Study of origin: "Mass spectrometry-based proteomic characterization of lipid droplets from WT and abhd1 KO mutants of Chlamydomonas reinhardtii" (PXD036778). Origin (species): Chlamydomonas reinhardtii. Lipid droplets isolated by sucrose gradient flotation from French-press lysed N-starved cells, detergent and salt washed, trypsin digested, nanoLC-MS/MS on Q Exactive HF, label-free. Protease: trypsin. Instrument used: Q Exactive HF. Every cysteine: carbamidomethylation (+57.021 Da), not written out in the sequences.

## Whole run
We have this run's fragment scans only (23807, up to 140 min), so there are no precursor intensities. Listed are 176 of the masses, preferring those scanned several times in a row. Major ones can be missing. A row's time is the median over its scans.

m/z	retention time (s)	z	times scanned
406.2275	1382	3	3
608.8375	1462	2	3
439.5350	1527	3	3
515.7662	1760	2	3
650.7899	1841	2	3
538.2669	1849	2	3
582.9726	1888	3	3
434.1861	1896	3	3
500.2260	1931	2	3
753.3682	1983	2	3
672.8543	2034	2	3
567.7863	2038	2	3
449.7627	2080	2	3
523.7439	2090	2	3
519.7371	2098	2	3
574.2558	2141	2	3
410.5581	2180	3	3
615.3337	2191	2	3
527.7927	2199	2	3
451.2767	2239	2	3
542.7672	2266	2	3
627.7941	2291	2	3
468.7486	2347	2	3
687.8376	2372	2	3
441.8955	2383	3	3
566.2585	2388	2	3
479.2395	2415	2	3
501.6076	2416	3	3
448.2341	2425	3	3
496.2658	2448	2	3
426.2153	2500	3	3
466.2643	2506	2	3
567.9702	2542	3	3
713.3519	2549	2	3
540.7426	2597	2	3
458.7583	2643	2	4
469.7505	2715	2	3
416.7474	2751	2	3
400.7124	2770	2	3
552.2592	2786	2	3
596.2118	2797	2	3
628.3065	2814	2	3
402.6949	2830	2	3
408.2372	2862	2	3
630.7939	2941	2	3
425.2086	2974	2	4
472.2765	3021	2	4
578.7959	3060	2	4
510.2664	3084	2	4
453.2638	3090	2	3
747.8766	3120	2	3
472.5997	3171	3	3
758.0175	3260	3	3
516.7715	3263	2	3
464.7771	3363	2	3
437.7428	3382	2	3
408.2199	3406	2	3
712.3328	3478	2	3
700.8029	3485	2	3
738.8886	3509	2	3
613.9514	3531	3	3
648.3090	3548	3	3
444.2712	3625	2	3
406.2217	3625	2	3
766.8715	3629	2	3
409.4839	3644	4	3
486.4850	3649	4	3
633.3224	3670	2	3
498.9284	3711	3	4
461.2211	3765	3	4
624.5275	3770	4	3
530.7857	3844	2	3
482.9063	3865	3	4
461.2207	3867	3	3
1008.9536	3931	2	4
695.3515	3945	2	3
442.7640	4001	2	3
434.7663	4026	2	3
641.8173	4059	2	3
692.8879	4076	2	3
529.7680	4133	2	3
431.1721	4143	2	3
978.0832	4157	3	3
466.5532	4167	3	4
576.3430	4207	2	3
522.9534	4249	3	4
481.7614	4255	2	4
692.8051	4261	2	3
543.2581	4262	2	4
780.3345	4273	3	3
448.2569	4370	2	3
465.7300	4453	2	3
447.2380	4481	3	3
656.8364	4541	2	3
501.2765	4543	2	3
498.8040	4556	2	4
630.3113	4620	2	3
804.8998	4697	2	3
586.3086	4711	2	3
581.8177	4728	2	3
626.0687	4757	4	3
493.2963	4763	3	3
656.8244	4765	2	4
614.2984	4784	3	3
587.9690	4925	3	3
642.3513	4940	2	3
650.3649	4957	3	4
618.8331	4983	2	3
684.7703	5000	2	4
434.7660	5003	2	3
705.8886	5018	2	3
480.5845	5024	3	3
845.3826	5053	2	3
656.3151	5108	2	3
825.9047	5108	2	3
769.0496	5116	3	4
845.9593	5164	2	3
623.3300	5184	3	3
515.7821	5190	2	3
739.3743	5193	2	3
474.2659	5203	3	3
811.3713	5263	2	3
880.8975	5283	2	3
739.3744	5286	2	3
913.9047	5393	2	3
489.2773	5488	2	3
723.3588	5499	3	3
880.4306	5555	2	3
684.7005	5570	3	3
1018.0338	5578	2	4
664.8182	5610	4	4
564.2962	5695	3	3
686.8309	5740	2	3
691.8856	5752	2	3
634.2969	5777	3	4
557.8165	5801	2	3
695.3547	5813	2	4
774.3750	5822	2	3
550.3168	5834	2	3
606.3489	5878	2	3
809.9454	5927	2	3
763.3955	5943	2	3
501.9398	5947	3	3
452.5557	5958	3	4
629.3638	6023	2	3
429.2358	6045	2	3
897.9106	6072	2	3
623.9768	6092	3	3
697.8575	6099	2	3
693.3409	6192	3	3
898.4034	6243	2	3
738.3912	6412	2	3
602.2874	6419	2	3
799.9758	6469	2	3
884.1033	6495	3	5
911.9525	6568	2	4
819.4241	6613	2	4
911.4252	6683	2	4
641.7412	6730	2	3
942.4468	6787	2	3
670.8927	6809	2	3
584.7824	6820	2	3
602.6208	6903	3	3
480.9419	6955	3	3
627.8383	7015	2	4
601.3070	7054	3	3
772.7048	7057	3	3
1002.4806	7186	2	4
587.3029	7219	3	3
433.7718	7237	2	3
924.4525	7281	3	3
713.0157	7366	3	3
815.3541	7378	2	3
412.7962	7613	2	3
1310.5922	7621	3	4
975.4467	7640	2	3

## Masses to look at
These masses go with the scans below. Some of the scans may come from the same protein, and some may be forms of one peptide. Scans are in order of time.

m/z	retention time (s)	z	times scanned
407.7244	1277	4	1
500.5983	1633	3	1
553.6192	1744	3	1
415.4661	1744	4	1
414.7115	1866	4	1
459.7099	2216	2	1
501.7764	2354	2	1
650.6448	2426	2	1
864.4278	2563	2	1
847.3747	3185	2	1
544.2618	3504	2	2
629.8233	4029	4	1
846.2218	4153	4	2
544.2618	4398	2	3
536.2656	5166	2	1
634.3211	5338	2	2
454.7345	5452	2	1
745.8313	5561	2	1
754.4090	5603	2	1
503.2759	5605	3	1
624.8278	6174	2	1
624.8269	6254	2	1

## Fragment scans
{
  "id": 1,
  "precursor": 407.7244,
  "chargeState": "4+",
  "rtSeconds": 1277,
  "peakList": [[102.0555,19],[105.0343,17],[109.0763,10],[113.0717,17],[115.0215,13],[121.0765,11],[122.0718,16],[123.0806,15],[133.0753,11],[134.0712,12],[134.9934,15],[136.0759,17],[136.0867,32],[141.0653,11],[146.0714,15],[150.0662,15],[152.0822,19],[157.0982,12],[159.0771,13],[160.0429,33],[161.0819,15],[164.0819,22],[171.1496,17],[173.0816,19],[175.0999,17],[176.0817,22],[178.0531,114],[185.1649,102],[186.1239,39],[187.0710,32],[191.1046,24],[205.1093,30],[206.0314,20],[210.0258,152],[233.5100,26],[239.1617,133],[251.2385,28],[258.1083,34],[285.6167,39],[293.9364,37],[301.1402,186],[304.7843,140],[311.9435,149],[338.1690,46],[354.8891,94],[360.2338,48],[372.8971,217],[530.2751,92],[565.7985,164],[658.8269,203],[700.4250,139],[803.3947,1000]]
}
Labelled peaks: 360.2338: y_3 +GRK, 803.3947: y_8, 530.2751: y_11^2 +AGK, 565.7985: y_12^2 +A, 658.8269: y_14^2 +GE, 185.1649: a_2, 159.0771: internal-GE-28, 186.1239: internal-GK, 187.0710: internal-GE, 258.1083: internal-GEA, 102.0555: E immonium
Putative peptide: LVVGEAAGKGGEAEGRK
ID confidence: 90%

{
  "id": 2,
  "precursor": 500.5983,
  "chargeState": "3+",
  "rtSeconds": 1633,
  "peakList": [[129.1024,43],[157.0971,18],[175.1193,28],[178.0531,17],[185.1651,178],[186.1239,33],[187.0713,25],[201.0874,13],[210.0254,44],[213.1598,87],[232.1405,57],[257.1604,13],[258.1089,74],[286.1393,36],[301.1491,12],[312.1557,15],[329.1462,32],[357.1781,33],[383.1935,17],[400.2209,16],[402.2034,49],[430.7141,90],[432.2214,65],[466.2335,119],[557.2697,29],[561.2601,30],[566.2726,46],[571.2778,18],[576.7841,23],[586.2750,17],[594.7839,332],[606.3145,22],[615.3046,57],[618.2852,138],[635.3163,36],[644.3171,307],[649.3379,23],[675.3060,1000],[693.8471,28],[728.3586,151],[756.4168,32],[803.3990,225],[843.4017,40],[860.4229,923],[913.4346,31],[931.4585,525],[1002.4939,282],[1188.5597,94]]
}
Compared with scan 1, this peptide measures about 128.10 Da lighter. Moved by the same mass, divided by the ion's charge: that scan's y_3 to 232.1405 (y_2 here), y_8 to 675.3060 (y_7 here), y_11^2 to 466.2335 (y_10^2 here), y_14^2 to 594.7839 (y_13^2 here).
Labelled peaks: 175.1193: y_1 +R, 232.1405: y_2 +G, 432.2214: y_4 +AE, 561.2601: y_5 +E, 618.2852: y_6 +G, 675.3060: y_7 +G, 803.3990: y_8 +K, 402.2034: y_8^2, 860.4229: y_9 +G, 430.7141: y_9^2, 931.4585: y_10 +A, 466.2335: y_10^2, 1002.4939: y_11 +A, 566.2726: y_12^2 +E, 1188.5597: y_13 +G, 594.7839: y_13^2, 644.3171: y_14^2 +V, 693.8471: y_15^2 +V, 213.1598: b_2 +LV, 843.4017: y_9-17, 557.2697: y_12-18^2, 586.2750: y_13-17^2, 635.3163: y_14-18^2, 185.1651: a_2, 129.1024: internal-VG-28, 157.0971: internal-VG, 186.1239: internal-GK, 187.0713: internal-GE, 201.0874: internal-EA, 257.1604: internal-AGK, 258.1089: internal-GEA, 286.1393: internal-VGE, 329.1462: internal-GEAA, 357.1781: internal-VGEA
Putative peptide: LVVGEAAGKGGEAEGR
ID confidence: 99%

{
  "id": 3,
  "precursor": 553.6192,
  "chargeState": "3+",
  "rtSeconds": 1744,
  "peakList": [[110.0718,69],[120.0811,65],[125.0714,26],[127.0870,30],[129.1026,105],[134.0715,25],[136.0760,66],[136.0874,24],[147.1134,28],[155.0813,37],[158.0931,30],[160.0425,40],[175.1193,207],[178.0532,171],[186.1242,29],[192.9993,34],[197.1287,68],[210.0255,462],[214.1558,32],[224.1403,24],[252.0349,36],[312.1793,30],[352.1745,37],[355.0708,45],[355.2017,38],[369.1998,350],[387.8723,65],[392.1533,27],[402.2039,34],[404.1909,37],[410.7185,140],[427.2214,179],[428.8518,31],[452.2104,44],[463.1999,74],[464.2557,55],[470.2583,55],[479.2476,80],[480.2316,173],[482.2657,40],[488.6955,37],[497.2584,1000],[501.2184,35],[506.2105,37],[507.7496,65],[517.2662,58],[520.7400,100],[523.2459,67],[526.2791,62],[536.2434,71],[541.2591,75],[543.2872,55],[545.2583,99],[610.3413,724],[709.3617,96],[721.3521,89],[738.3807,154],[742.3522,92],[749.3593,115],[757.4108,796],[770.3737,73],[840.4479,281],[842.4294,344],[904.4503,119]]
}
Labelled peaks: 175.1193: y_1 +R, 312.1793: y_2 +H, 369.1998: y_3 +G, 497.2584: y_4 +Q, 610.3413: y_5 +I, 757.4108: y_6 +F, 904.4503: y_7 +M[+15.9949], 709.3617: y_11^2, 158.0931: y_1-17, 352.1745: y_3-17, 479.2476: y_4-18, 480.2316: y_4-17, 840.4479: y_7-64, 224.1403: b_2-18, 482.2657: b_4-17, 738.3807: b_6-17, 214.1558: a_2, 110.0718: H immonium, 120.0811: F immonium
Putative peptide: QLKEQQM[+15.9949]FIQGHR
ID confidence: 99%

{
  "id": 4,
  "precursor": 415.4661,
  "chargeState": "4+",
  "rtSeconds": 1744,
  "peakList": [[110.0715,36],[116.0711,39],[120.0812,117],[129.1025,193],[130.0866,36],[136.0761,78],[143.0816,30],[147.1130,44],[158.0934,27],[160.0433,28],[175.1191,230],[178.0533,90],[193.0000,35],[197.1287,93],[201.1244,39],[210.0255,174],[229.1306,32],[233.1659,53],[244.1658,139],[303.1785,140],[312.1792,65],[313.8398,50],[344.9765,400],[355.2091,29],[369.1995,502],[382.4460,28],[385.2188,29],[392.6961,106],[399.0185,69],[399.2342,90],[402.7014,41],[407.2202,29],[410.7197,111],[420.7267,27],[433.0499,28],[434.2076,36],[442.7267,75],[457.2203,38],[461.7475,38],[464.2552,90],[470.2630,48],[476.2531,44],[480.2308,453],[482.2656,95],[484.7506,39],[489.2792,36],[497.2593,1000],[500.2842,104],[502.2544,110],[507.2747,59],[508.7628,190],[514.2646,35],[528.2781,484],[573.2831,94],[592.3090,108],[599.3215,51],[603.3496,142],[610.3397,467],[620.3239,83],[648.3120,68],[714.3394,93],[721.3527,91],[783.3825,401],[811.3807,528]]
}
The same neutral mass as scan 3, in a different charge state and at about the same time. Shared peaks include scan 3's y_1, y_2, y_3, y_4 and y_5.
Labelled peaks: 175.1191: y_1 +R, 312.1792: y_2 +H, 369.1995: y_3 +G, 497.2593: y_4 +Q, 610.3397: y_5 +I, 158.0934: y_1-17, 480.2308: y_4-17, 482.2656: b_4-17, 573.2831: b_9-17^2, 514.2646: internal-KEQQ, 110.0715: H immonium, 120.0812: F immonium
Putative peptide: QLKEQQM[+15.9949]FIQGHR
ID confidence: 90%

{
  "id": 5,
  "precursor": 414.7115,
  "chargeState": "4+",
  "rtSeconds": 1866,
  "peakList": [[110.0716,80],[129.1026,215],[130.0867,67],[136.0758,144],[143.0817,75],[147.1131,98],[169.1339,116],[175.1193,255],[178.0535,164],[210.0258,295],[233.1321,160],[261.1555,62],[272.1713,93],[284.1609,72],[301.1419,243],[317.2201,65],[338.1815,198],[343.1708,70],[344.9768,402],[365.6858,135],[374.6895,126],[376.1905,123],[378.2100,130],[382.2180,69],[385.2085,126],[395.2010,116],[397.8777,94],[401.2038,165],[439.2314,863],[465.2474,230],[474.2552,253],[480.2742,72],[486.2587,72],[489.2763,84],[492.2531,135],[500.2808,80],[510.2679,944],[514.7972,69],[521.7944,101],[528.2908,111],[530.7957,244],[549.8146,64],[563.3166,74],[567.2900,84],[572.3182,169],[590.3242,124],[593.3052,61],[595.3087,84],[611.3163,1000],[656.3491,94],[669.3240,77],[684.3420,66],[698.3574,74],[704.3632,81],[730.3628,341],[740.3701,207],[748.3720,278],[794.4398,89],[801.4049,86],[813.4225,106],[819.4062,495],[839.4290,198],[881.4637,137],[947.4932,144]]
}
Labelled peaks: 175.1193: y_1 +R, 338.1815: y_2 +Y, 439.2314: y_3 +T, 510.2679: y_4 +A, 611.3163: y_5 +T, 748.3720: y_6 +H, 374.6895: y_6^2, 819.4062: y_7 +A, 947.4932: y_8 +K, 474.2552: y_8^2, 530.7957: y_9^2 +L, 698.3574: y_12^2 +STM[+15.9949], 492.2531: y_4-18, 593.3052: y_5-18, 730.3628: y_6-18, 365.6858: y_6-18^2, 801.4049: y_7-18, 401.2038: y_7-18^2, 465.2474: y_8-18^2, 521.7944: y_9-18^2, 595.3087: y_10-18^2, 284.1609: b_3-64, 385.2085: b_4-64, 233.1321: a_2, 110.0716: H immonium, 136.0758: Y immonium
Putative peptide: M[+15.9949]LSTM[+15.9949]LKAHTATYR
ID confidence: 99%

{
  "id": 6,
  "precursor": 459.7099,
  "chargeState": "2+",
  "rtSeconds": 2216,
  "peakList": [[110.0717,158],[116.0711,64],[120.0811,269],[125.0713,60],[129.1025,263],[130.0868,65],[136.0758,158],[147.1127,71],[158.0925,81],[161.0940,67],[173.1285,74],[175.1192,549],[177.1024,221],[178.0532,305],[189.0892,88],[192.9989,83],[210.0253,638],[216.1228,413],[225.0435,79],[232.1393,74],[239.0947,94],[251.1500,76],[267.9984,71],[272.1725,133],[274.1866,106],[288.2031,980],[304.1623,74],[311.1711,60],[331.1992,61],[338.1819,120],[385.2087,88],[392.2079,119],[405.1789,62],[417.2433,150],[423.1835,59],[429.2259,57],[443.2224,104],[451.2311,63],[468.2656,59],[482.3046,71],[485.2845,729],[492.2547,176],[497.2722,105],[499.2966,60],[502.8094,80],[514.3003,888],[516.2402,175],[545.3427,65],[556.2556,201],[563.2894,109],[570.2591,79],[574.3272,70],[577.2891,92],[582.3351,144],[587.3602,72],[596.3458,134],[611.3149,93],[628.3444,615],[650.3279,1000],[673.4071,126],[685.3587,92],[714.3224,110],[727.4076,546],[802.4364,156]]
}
Labelled peaks: 175.1192: y_1 +R, 338.1819: y_2 +Y, 556.2556: y_4 +AM[+15.9949], 714.3224: y_6 +SA, 158.0925: y_1-17, 492.2547: y_4-64, 563.2894: y_5-64, 650.3279: y_6-64, 177.1024: a_2, 120.0811: F immonium, 136.0758: Y immonium
Putative peptide: GFSAAM[+15.9949]YR
ID confidence: 90%
Probably mixed in: TSVNPLER, charge 2, m/z 458.25; its peaks: 304.1623: y_2, 417.2433: y_3, 514.3003: y_4, 628.3444: y_5, 727.4076: y_6

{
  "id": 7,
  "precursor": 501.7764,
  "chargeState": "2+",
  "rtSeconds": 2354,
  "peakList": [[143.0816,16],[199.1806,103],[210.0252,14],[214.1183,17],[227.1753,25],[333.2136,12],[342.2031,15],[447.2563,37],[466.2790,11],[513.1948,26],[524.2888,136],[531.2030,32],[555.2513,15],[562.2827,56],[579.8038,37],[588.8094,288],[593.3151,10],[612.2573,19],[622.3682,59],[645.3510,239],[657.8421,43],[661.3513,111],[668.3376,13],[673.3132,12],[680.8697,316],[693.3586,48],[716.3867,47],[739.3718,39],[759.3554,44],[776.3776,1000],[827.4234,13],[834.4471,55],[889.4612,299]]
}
Labelled peaks: 333.2136: y_3 +SVK, 447.2563: y_4 +N, 562.2827: y_5 +D, 661.3513: y_6 +V, 776.3776: y_7 +D, 889.4612: y_8 +I, 227.1753: b_2 +II, 342.2031: b_3 +D, 759.3554: y_7-17, 199.1806: a_2
Putative peptide: IIDVDNSVK
ID confidence: 99%
Probably mixed in: AAALEGRPDVGPPPR, charge 3, m/z 501.61; its peaks: 143.0816: b_2, 214.1183: b_3, 466.2790: y_4, 622.3682: y_6, 834.4471: y_8

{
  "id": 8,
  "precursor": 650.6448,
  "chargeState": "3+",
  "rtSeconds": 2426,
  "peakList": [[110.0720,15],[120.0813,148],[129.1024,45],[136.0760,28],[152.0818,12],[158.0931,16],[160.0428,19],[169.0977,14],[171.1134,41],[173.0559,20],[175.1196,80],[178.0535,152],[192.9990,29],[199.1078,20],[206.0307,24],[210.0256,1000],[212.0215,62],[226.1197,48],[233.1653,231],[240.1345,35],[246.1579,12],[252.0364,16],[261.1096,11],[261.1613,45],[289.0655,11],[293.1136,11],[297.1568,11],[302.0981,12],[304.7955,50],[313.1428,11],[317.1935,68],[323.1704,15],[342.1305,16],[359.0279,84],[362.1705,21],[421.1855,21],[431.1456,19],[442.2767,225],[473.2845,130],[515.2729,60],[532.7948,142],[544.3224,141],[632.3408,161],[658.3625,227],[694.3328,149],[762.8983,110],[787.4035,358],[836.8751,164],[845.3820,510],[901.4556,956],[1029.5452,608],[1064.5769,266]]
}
Labelled peaks: 175.1196: y_1 +R, 246.1579: y_2 +A, 317.1935: y_3 +A, 473.2845: y_5 +GV, 544.3224: y_6 +A, 658.3625: y_7 +N, 787.4035: y_8 +E, 901.4556: y_9 +N, 1029.5452: y_10 +K, 515.2729: y_10^2, 845.3820: y_16^2, 261.1613: b_2 +FL, 158.0931: y_1-17, 836.8751: y_16-17^2, 233.1653: a_2, 171.1134: internal-LG, 173.0559: internal-GD, 302.0981: internal-GDE, 120.0813: F immonium
Putative peptide: FLGDEETEKNENAGVAAR
ID confidence: 99%

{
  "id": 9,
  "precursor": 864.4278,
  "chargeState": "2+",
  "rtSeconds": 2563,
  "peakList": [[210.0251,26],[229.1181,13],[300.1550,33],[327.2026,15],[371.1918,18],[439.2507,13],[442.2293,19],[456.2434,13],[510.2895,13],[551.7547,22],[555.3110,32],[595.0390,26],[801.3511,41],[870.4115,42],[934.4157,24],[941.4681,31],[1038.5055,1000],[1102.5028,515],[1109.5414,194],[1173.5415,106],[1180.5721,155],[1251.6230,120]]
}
Labelled peaks: 934.4157: y_12, 1102.5028: y_14 +PA, 551.7547: y_14^2, 1173.5415: y_15 +A, 229.1181: b_2 +VE, 300.1550: b_3 +A, 555.3110: b_6 +LAA, 870.4115: y_12-64, 1038.5055: y_14-64, 1109.5414: y_15-64, 1180.5721: y_16-64, 1251.6230: y_17-64, 327.2026: internal-ALAA
Putative peptide: VEALAAAPAGGGGGGVGGGM[+15.9949]R
ID confidence: 90%

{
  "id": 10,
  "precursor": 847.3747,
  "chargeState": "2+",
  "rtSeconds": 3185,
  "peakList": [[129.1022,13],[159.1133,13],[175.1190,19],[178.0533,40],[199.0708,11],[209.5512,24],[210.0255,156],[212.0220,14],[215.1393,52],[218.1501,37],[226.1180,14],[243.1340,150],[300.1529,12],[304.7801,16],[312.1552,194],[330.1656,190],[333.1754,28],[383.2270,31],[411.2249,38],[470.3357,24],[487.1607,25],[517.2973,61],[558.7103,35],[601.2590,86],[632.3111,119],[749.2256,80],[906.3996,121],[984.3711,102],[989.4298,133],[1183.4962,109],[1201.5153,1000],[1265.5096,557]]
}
Labelled peaks: 218.1501: y_2 +AK, 333.1754: y_3 +D, 517.2973: y_5 +AL, 906.3996: y_8 +NCD, 1265.5096: y_11 +PDM[+15.9949], 243.1340: b_2 +LE, 330.1656: b_3 +S, 129.1022: y_1-18, 989.4298: y_9-64, 1201.5153: y_11-64, 312.1552: b_3-18, 411.2249: b_4-18, 215.1393: a_2, 300.1529: internal-DAL, 749.2256: internal-PDM[+15.9949]NCD
Putative peptide: LESVPDM[+15.9949]NCDALDAK
ID confidence: 99%

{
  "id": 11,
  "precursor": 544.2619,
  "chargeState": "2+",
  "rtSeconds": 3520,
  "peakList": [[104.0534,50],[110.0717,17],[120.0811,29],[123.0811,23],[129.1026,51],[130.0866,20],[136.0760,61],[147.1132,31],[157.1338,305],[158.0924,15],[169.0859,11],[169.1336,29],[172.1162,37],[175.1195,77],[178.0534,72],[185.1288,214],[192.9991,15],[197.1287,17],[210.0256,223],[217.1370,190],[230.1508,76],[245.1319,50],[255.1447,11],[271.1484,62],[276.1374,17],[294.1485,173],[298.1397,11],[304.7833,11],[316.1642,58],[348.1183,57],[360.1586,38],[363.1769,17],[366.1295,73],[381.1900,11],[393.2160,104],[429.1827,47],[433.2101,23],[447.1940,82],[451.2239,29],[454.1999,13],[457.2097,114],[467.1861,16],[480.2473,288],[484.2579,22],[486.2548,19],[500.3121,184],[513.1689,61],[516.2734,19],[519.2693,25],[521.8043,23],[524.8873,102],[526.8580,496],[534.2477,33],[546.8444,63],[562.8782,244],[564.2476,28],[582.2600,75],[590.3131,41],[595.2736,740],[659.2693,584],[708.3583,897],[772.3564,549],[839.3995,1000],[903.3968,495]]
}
Labelled peaks: 147.1132: y_1 +K, 294.1485: y_2 +M[+15.9949], 457.2097: y_3 +Y, 659.2693: y_5 +DS, 772.3564: y_6 +I, 903.3968: y_7 +M, 185.1288: b_2 +AL, 129.1026: y_1-18, 130.0866: y_1-17, 230.1508: y_2-64, 276.1374: y_2-18, 393.2160: y_3-64, 480.2473: y_4-64, 595.2736: y_5-64, 708.3583: y_6-64, 839.3995: y_7-64, 157.1338: a_2, 348.1183: internal-DSY-18, 360.1586: internal-MID, 366.1295: internal-DSY, 447.1940: internal-MIDS, 513.1689: internal-DSYM[+15.9949], 104.0534: M immonium, 136.0760: Y immonium
Putative peptide: ALMIDSYM[+15.9949]K
ID confidence: 99%

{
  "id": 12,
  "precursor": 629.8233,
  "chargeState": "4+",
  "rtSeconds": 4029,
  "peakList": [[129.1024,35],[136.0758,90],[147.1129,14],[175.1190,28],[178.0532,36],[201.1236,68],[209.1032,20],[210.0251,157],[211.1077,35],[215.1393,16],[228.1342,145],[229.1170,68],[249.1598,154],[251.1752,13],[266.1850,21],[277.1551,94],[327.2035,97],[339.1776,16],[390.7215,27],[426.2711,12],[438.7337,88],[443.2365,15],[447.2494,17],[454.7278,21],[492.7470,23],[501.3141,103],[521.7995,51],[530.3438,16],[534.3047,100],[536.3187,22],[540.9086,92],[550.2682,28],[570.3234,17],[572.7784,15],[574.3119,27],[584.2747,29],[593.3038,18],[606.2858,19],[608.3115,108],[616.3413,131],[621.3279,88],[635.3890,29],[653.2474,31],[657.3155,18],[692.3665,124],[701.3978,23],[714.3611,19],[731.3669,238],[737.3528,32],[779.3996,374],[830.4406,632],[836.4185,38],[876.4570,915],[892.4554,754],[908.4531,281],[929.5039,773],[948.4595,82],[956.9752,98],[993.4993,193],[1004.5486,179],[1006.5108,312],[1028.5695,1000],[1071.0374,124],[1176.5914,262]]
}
Labelled peaks: 175.1190: y_1 +R, 534.3047: y_4 +PVY, 621.3279: y_5 +S, 692.3665: y_6 +A, 779.3996: y_7 +S, 876.4570: y_8 +P, 438.7337: y_8^2, 1004.5486: y_9 +K, 1176.5914: y_11 +GD, 892.4554: y_17^2, 956.9752: y_18^2 +E, 1006.5108: y_19^2 +V, 1071.0374: y_20^2 +E, 714.3611: y_20^3, 277.1551: b_2 +YL, 830.4406: b_7, 948.4595: y_18-17^2, 249.1598: a_2, 201.1236: internal-VE-28, 211.1077: internal-VE-18, 229.1170: internal-VE, 608.3115: internal-PARPAN[+0.9840], 136.0758: Y immonium
Putative peptide: YLVEVEPARPAN[+0.9840]GDKPSASPVYR
ID confidence: 90%

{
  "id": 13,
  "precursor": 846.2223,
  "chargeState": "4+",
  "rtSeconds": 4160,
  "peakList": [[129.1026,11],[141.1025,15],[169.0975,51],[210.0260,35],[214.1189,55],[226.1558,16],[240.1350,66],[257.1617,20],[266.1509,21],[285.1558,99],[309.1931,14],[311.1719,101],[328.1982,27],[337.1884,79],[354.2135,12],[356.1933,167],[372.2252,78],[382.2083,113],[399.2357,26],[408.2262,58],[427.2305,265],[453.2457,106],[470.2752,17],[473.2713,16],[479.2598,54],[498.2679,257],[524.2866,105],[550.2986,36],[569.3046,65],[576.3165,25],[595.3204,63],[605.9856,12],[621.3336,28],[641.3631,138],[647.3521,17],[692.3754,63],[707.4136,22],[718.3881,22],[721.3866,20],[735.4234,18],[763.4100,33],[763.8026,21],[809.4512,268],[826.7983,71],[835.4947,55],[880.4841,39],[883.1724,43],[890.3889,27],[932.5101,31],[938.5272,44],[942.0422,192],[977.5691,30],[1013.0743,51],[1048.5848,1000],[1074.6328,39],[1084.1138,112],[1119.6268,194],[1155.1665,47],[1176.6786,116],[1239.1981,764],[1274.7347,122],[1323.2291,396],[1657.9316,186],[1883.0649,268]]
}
Labelled peaks: 372.2252: y_4, 473.2713: y_5 +T, 641.3631: y_7 +PA, 809.4512: y_9 +PA, 880.4841: y_10 +A, 1048.5848: y_12 +PA, 1176.6786: y_13 +K, 1657.9316: y_18, 1883.0649: y_20 +PK, 942.0422: y_20^2, 977.5691: y_21^2 +A, 1013.0743: y_22^2 +A, 1084.1138: y_24^2 +AA, 1119.6268: y_25^2 +A, 1239.1981: y_28^2 +PAA, 938.5272: y_32^3, 214.1189: b_3 +AAA, 285.1558: b_4 +A, 356.1933: b_5 +A, 427.2305: b_6 +A, 498.2679: b_7 +A, 569.3046: b_8 +A, 129.1026: y_1-18, 257.1617: y_3-18, 354.2135: y_4-18, 328.1982: a_5, 399.2357: a_6, 470.2752: a_7, 141.1025: internal-AP-28, 169.0975: internal-AP, 226.1558: internal-PK, 240.1350: internal-AAP, 266.1509: internal-PAP, 311.1719: internal-AAAP, 337.1884: internal-APAP, 382.2083: internal-PAAAA, 408.2262: internal-PAPAA, 453.2457: internal-PAAAAA, 479.2598: internal-PAPAAA
Putative peptide: AAAAAAAAPAPAPAAAAAAAPKPVADVKPAAPAPATPAGK
ID confidence: 99%

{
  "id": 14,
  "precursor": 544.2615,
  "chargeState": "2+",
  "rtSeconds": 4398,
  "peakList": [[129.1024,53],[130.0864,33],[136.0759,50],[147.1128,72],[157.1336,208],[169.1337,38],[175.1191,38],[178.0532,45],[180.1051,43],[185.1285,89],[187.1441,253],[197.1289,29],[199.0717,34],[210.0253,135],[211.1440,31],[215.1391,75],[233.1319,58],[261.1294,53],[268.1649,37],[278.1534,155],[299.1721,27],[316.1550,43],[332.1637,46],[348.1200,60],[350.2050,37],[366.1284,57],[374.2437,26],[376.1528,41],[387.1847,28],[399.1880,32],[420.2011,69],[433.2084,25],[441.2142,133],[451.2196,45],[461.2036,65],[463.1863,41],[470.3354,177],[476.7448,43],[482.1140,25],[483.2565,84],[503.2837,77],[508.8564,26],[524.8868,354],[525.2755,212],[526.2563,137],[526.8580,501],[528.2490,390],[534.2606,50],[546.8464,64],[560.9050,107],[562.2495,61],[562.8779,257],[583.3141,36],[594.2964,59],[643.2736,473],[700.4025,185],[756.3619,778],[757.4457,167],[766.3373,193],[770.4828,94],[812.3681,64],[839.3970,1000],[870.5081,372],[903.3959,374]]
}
The same precursor as scan 11, but 15 min later. A modification may sit on another residue here, which would move the fragments between the two sites. Shared peaks include scan 11's b_2, y_1 and y_7.
Labelled peaks: 147.1128: y_1 +K, 278.1534: y_2 +M, 441.2142: y_3 +Y, 528.2490: y_4 +S, 643.2736: y_5 +D, 756.3619: y_6 +I, 903.3959: y_7 +M[+15.9949], 185.1285: b_2 +AL, 332.1637: b_3 +M[+15.9949], 129.1024: y_1-18, 130.0864: y_1-17, 261.1294: y_2-17, 839.3970: y_7-64, 268.1649: b_3-64, 157.1336: a_2, 348.1200: internal-DSY-18, 366.1284: internal-DSY, 376.1528: internal-M[+15.9949]ID, 463.1863: internal-M[+15.9949]IDS, 136.0759: Y immonium
Putative peptide: ALM[+15.9949]IDSYMK
ID confidence: 99%

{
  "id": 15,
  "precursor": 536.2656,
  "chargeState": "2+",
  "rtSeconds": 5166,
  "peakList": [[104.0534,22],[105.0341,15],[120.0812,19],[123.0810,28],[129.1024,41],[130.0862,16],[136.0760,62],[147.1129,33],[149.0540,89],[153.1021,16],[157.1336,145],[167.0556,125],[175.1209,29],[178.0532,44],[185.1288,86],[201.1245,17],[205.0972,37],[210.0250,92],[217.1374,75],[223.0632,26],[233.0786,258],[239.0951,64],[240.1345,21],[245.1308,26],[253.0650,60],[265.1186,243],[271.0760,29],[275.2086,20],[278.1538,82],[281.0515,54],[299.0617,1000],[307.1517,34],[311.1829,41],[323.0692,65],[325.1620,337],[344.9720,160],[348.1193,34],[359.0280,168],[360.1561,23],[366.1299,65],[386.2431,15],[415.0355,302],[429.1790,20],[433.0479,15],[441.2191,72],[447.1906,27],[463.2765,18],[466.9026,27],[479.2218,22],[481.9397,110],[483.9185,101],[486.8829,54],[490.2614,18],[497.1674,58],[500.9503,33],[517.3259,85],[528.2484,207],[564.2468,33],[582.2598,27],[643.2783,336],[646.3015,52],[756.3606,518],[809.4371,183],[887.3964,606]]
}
Compared with scan 14, this peptide measures about 15.99 Da lighter. Shared peaks include scan 14's b_2, y_1, y_2, y_3, y_4, y_5 and y_6. Moved by the same mass: scan 14's y_7 to 887.3964.
Labelled peaks: 147.1129: y_1 +K, 278.1538: y_2 +M, 441.2191: y_3 +Y, 528.2484: y_4 +S, 643.2783: y_5 +D, 756.3606: y_6 +I, 887.3964: y_7 +M, 185.1288: b_2 +AL, 129.1024: y_1-18, 130.0862: y_1-17, 157.1336: a_2, 348.1193: internal-DSY-18, 366.1299: internal-DSY, 447.1906: internal-MIDS, 497.1674: internal-DSYM, 104.0534: M immonium, 136.0760: Y immonium
Putative peptide: ALMIDSYMK
ID confidence: 99%

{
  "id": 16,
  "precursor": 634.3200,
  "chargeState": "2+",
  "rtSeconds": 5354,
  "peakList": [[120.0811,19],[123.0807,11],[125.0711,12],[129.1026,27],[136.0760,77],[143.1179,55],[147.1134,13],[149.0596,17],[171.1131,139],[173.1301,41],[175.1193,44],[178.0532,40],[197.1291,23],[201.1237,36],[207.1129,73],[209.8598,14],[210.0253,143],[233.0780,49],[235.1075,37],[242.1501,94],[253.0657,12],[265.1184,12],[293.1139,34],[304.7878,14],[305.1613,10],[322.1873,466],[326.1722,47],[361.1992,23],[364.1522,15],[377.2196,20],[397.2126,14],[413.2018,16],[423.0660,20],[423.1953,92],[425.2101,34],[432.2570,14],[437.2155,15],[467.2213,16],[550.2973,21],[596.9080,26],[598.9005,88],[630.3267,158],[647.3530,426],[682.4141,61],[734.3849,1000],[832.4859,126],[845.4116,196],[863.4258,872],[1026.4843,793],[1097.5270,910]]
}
Labelled peaks: 175.1193: y_1 +R, 322.1873: y_2 +F, 437.2155: y_3 +D, 550.2973: y_4 +L, 647.3530: y_5 +P, 734.3849: y_6 +S, 863.4258: y_7 +E, 1026.4843: y_8 +Y, 1097.5270: y_9 +A, 171.1131: b_2 +VA, 242.1501: b_3 +A, 305.1613: y_2-17, 630.3267: y_5-17, 845.4116: y_7-18, 143.1179: a_2, 207.1129: internal-AY-28, 235.1075: internal-AY, 265.1184: internal-YE-28, 293.1139: internal-YE, 326.1722: internal-PLD, 364.1522: internal-AYE, 413.2018: internal-SPLD, 120.0811: F immonium, 136.0760: Y immonium
Putative peptide: VAAYESPLDFR
ID confidence: 99%

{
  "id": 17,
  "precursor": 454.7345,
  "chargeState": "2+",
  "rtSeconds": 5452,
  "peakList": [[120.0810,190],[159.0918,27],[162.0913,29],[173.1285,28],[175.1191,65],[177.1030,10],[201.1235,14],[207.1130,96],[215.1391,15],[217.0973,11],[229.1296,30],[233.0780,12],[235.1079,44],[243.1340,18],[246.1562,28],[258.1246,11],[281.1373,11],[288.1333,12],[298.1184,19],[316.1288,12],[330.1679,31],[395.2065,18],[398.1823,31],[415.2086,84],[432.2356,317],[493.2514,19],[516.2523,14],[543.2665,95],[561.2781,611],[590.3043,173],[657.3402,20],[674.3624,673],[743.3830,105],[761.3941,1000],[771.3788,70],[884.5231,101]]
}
Labelled peaks: 175.1191: y_1 +R, 246.1562: y_2 +A, 432.2356: y_3 +W, 561.2781: y_4 +E, 674.3624: y_5 +I, 761.3941: y_6 +S, 235.1079: b_2 +FS, 229.1296: y_2-17, 415.2086: y_3-17, 543.2665: y_4-18, 657.3402: y_5-17, 743.3830: y_6-18, 217.0973: b_2-18, 207.1130: a_2, 173.1285: internal-SI-28, 201.1235: internal-SI, 215.1391: internal-IE-28, 243.1340: internal-IE, 258.1246: internal-WA, 288.1333: internal-EW-28, 298.1184: internal-EW-18, 316.1288: internal-EW, 330.1679: internal-SIE, 120.0810: F immonium, 159.0918: W immonium
Putative peptide: FSIEWAR
ID confidence: 99%

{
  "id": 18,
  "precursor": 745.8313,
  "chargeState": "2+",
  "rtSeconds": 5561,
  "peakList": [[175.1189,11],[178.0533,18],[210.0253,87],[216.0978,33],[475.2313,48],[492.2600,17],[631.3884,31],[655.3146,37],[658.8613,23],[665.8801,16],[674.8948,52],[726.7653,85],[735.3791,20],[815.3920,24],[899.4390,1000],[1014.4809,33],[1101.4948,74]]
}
Labelled peaks: 175.1189: y_1 +R, 492.2600: y_3 +W[+31.9898]V, 655.3146: y_4 +Y, 899.4390: y_6 +PF, 1014.4809: y_7 +D, 1101.4948: y_8 +S, 216.0978: b_2 +TN, 475.2313: y_3-17
Putative peptide: TNSSSDPFYW[+31.9898]VR
ID confidence: 90%

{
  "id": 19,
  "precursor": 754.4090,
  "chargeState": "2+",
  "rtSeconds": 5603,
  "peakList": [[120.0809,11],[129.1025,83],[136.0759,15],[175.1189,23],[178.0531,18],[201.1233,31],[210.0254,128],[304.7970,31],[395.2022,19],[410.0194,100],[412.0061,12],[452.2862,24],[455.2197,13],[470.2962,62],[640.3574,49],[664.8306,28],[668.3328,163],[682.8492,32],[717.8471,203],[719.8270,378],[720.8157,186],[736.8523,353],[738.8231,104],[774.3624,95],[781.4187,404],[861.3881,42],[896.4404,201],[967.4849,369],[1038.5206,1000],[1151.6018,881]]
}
Labelled peaks: 175.1189: y_1 +R, 668.3328: y_6, 781.4187: y_7 +I, 896.4404: y_8 +D, 967.4849: y_9 +A, 1038.5206: y_10 +A, 1151.6018: y_11 +L, 640.3574: y_12^2 +K, 470.2962: b_4, 452.2862: b_4-18, 201.1233: a_2, 120.0809: F immonium
Putative peptide: DIKLAADIGSTTFR
ID confidence: 99%

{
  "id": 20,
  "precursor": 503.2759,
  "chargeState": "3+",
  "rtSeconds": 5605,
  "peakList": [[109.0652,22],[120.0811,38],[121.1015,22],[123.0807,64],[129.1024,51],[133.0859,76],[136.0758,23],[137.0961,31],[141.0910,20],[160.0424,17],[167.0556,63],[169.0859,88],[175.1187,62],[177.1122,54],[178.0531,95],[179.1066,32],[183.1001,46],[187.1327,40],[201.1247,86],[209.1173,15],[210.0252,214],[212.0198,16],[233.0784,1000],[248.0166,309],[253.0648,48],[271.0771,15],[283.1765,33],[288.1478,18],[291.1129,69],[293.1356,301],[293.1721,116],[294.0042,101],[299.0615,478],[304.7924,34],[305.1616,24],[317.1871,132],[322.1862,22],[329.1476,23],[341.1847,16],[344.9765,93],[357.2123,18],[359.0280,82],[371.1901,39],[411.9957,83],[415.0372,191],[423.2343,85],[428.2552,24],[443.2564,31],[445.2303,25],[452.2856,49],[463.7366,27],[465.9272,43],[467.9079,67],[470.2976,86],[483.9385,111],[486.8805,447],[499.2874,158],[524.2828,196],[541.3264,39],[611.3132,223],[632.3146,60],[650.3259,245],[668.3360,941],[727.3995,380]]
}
Same neutral mass as scan 19, in a different charge state and at about the same time. Recurring here: that scan's b_4, y_1 and y_6.
Labelled peaks: 175.1187: y_1 +R, 322.1862: y_2 +F, 423.2343: y_3 +T, 524.2828: y_4 +T, 611.3132: y_5 +S, 668.3360: y_6 +G, 357.2123: b_3 +DIK, 470.2976: b_4 +L, 727.3995: b_7 +AAD, 305.1616: y_2-17, 650.3259: y_6-18, 452.2856: b_4-18, 201.1247: a_2, 371.1901: internal-LAAD, 120.0811: F immonium
Putative peptide: DIKLAADIGSTTFR
ID confidence: 99%

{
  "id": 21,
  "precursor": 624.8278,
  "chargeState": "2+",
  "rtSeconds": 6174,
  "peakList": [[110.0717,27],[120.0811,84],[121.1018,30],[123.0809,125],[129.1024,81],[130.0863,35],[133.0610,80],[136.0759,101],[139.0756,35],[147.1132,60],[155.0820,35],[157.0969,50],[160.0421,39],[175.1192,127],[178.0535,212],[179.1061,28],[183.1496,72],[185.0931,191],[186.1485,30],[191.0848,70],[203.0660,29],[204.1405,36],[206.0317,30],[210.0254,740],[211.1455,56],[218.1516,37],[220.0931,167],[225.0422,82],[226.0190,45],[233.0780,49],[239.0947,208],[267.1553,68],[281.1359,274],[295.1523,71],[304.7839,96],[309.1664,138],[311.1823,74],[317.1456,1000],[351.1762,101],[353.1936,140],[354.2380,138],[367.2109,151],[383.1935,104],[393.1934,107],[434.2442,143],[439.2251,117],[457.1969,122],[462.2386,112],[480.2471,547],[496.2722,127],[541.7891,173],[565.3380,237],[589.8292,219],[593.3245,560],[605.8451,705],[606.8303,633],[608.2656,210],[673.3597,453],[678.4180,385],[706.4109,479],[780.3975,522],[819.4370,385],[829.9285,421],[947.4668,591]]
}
Labelled peaks: 133.0610: y_1 +N, 220.0931: y_2 +S, 317.1456: y_3 +P, 211.1455: b_2 +LP, 593.3245: b_6, 706.4109: b_7 +L, 203.0660: y_2-17, 183.1496: a_2, 565.3380: a_6, 678.4180: a_7
Putative peptide: LPPGLDLPEPSN
ID confidence: 95%

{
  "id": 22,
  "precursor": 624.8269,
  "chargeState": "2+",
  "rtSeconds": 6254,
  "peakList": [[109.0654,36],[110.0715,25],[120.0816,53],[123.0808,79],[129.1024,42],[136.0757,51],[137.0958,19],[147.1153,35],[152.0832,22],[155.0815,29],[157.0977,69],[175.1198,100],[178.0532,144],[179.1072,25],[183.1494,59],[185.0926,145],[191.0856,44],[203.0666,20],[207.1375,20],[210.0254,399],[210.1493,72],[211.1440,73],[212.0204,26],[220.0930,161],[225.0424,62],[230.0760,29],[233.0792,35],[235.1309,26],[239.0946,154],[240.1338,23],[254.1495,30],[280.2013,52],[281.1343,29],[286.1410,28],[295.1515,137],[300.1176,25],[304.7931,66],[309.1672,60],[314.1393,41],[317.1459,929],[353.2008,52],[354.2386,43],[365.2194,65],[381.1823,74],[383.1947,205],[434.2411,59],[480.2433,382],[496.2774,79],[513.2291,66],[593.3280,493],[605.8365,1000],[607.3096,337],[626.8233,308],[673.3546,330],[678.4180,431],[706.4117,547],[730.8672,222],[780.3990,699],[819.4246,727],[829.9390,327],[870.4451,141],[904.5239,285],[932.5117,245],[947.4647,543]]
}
The same precursor as scan 21. Shared peaks include that scan's b_2, b_6, b_7, y_2 and y_3.
Labelled peaks: 220.0930: y_2 +SN, 317.1459: y_3 +P, 211.1440: b_2 +LP, 365.2194: b_4 +PG, 593.3280: b_6 +LD, 706.4117: b_7 +L, 932.5117: b_9 +PE, 203.0666: y_2-17, 300.1176: y_3-17, 183.1494: a_2, 280.2013: a_3, 678.4180: a_7, 286.1410: internal-GLD, 383.1947: internal-PGLD, 480.2433: internal-PPGLD, 496.2774: internal-PGLDL
Putative peptide: LPPGLDLPEPSN
ID confidence: 99%

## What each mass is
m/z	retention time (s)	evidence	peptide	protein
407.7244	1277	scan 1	LVVGEAAGKGGEAEGRK	Glycoside hydrolase (A0A2K3DX29)
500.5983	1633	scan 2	LVVGEAAGKGGEAEGR	Glycoside hydrolase (A0A2K3DX29)
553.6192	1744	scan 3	QLKEQQM[+15.9949]FIQGHR	Translocon Sec61/SecY plug domain-containing protein (A8IEL6)
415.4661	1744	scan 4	QLKEQQM[+15.9949]FIQGHR	Translocon Sec61/SecY plug domain-containing protein (A8IEL6)
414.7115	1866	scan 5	M[+15.9949]LSTM[+15.9949]LKAHTATYR	Glycoside hydrolase (A0A2K3DX29)
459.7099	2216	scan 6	GFSAAM[+15.9949]YR	Uncharacterized protein (A8IT08)
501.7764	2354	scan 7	IIDVDNSVK	Translocon Sec61/SecY plug domain-containing protein (A8IEL6)
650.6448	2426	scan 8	FLGDEETEKNENAGVAAR	Uncharacterized protein (A8HMY3)
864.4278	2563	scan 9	VEALAAAPAGGGGGGVGGGM[+15.9949]R	Uncharacterized protein (A0A2K3DL96)
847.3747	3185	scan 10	LESVPDM[+15.9949]NCDALDAK	Long-chain-fatty-acid--CoA ligase (A0A2K3CZB8)
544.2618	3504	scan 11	ALMIDSYM[+15.9949]K	Glycoside hydrolase (A0A2K3DX29)
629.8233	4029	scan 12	YLVEVEPARPAN[+0.9840]GDKPSASPVYR	Long-chain-fatty-acid--CoA ligase (A0A2K3CZB8)
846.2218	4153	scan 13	AAAAAAAAPAPAPAAAAAAAPKPVADVKPAAPAPATPAGK	Uncharacterized protein (A0A2K3DL96)
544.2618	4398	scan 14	ALM[+15.9949]IDSYMK	Glycoside hydrolase (A0A2K3DX29)
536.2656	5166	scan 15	ALMIDSYMK	Glycoside hydrolase (A0A2K3DX29)
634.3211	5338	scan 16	VAAYESPLDFR	Uncharacterized protein (A8HMY3)
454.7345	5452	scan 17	FSIEWAR	Glycoside hydrolase (A0A2K3DX29)
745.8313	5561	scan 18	TNSSSDPFYW[+31.9898]VR	Translocon Sec61/SecY plug domain-containing protein (A8IEL6)
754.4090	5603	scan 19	DIKLAADIGSTTFR	Glycoside hydrolase (A0A2K3DX29)
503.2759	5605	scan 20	DIKLAADIGSTTFR	Glycoside hydrolase (A0A2K3DX29)
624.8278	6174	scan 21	LPPGLDLPEPSN	Uncharacterized protein (A0A2K3D8N5)
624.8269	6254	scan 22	LPPGLDLPEPSN	Uncharacterized protein (A0A2K3D8N5)

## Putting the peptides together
- Scans 1, 2, 5, 11, 14, 15, 17, 19 and 20: 6 peptides of Glycoside hydrolase (CHLRE_03g171050v5, A0A2K3DX29). These scans cover residues 79-99, 208-221, 371-379 and 484-500 of its 508 residues.
- Scans 3, 4, 7 and 18: 3 peptides of Translocon Sec61/SecY plug domain-containing protein (CHLRE_03g171350v5, A8IEL6). These scans cover residues 56-67, 100-108 and 394-406 of its 476 residues.
- Scans 8 and 16: 2 peptides of Uncharacterized protein (CHLRE_01g045100v5, A8HMY3). These scans cover residues 36-64 of its 189 residues.
- Scans 9 and 13: 2 peptides of Uncharacterized protein (CHLRE_07g349850v5, A0A2K3DL96). These scans cover residues 153-192 and 371-391 of its 738 residues.
- Scans 10 and 12: 2 peptides of Long-chain-fatty-acid--CoA ligase (CHLRE_13g566650v5, A0A2K3CZB8). These scans cover residues 9-31 and 453-467 of its 672 residues.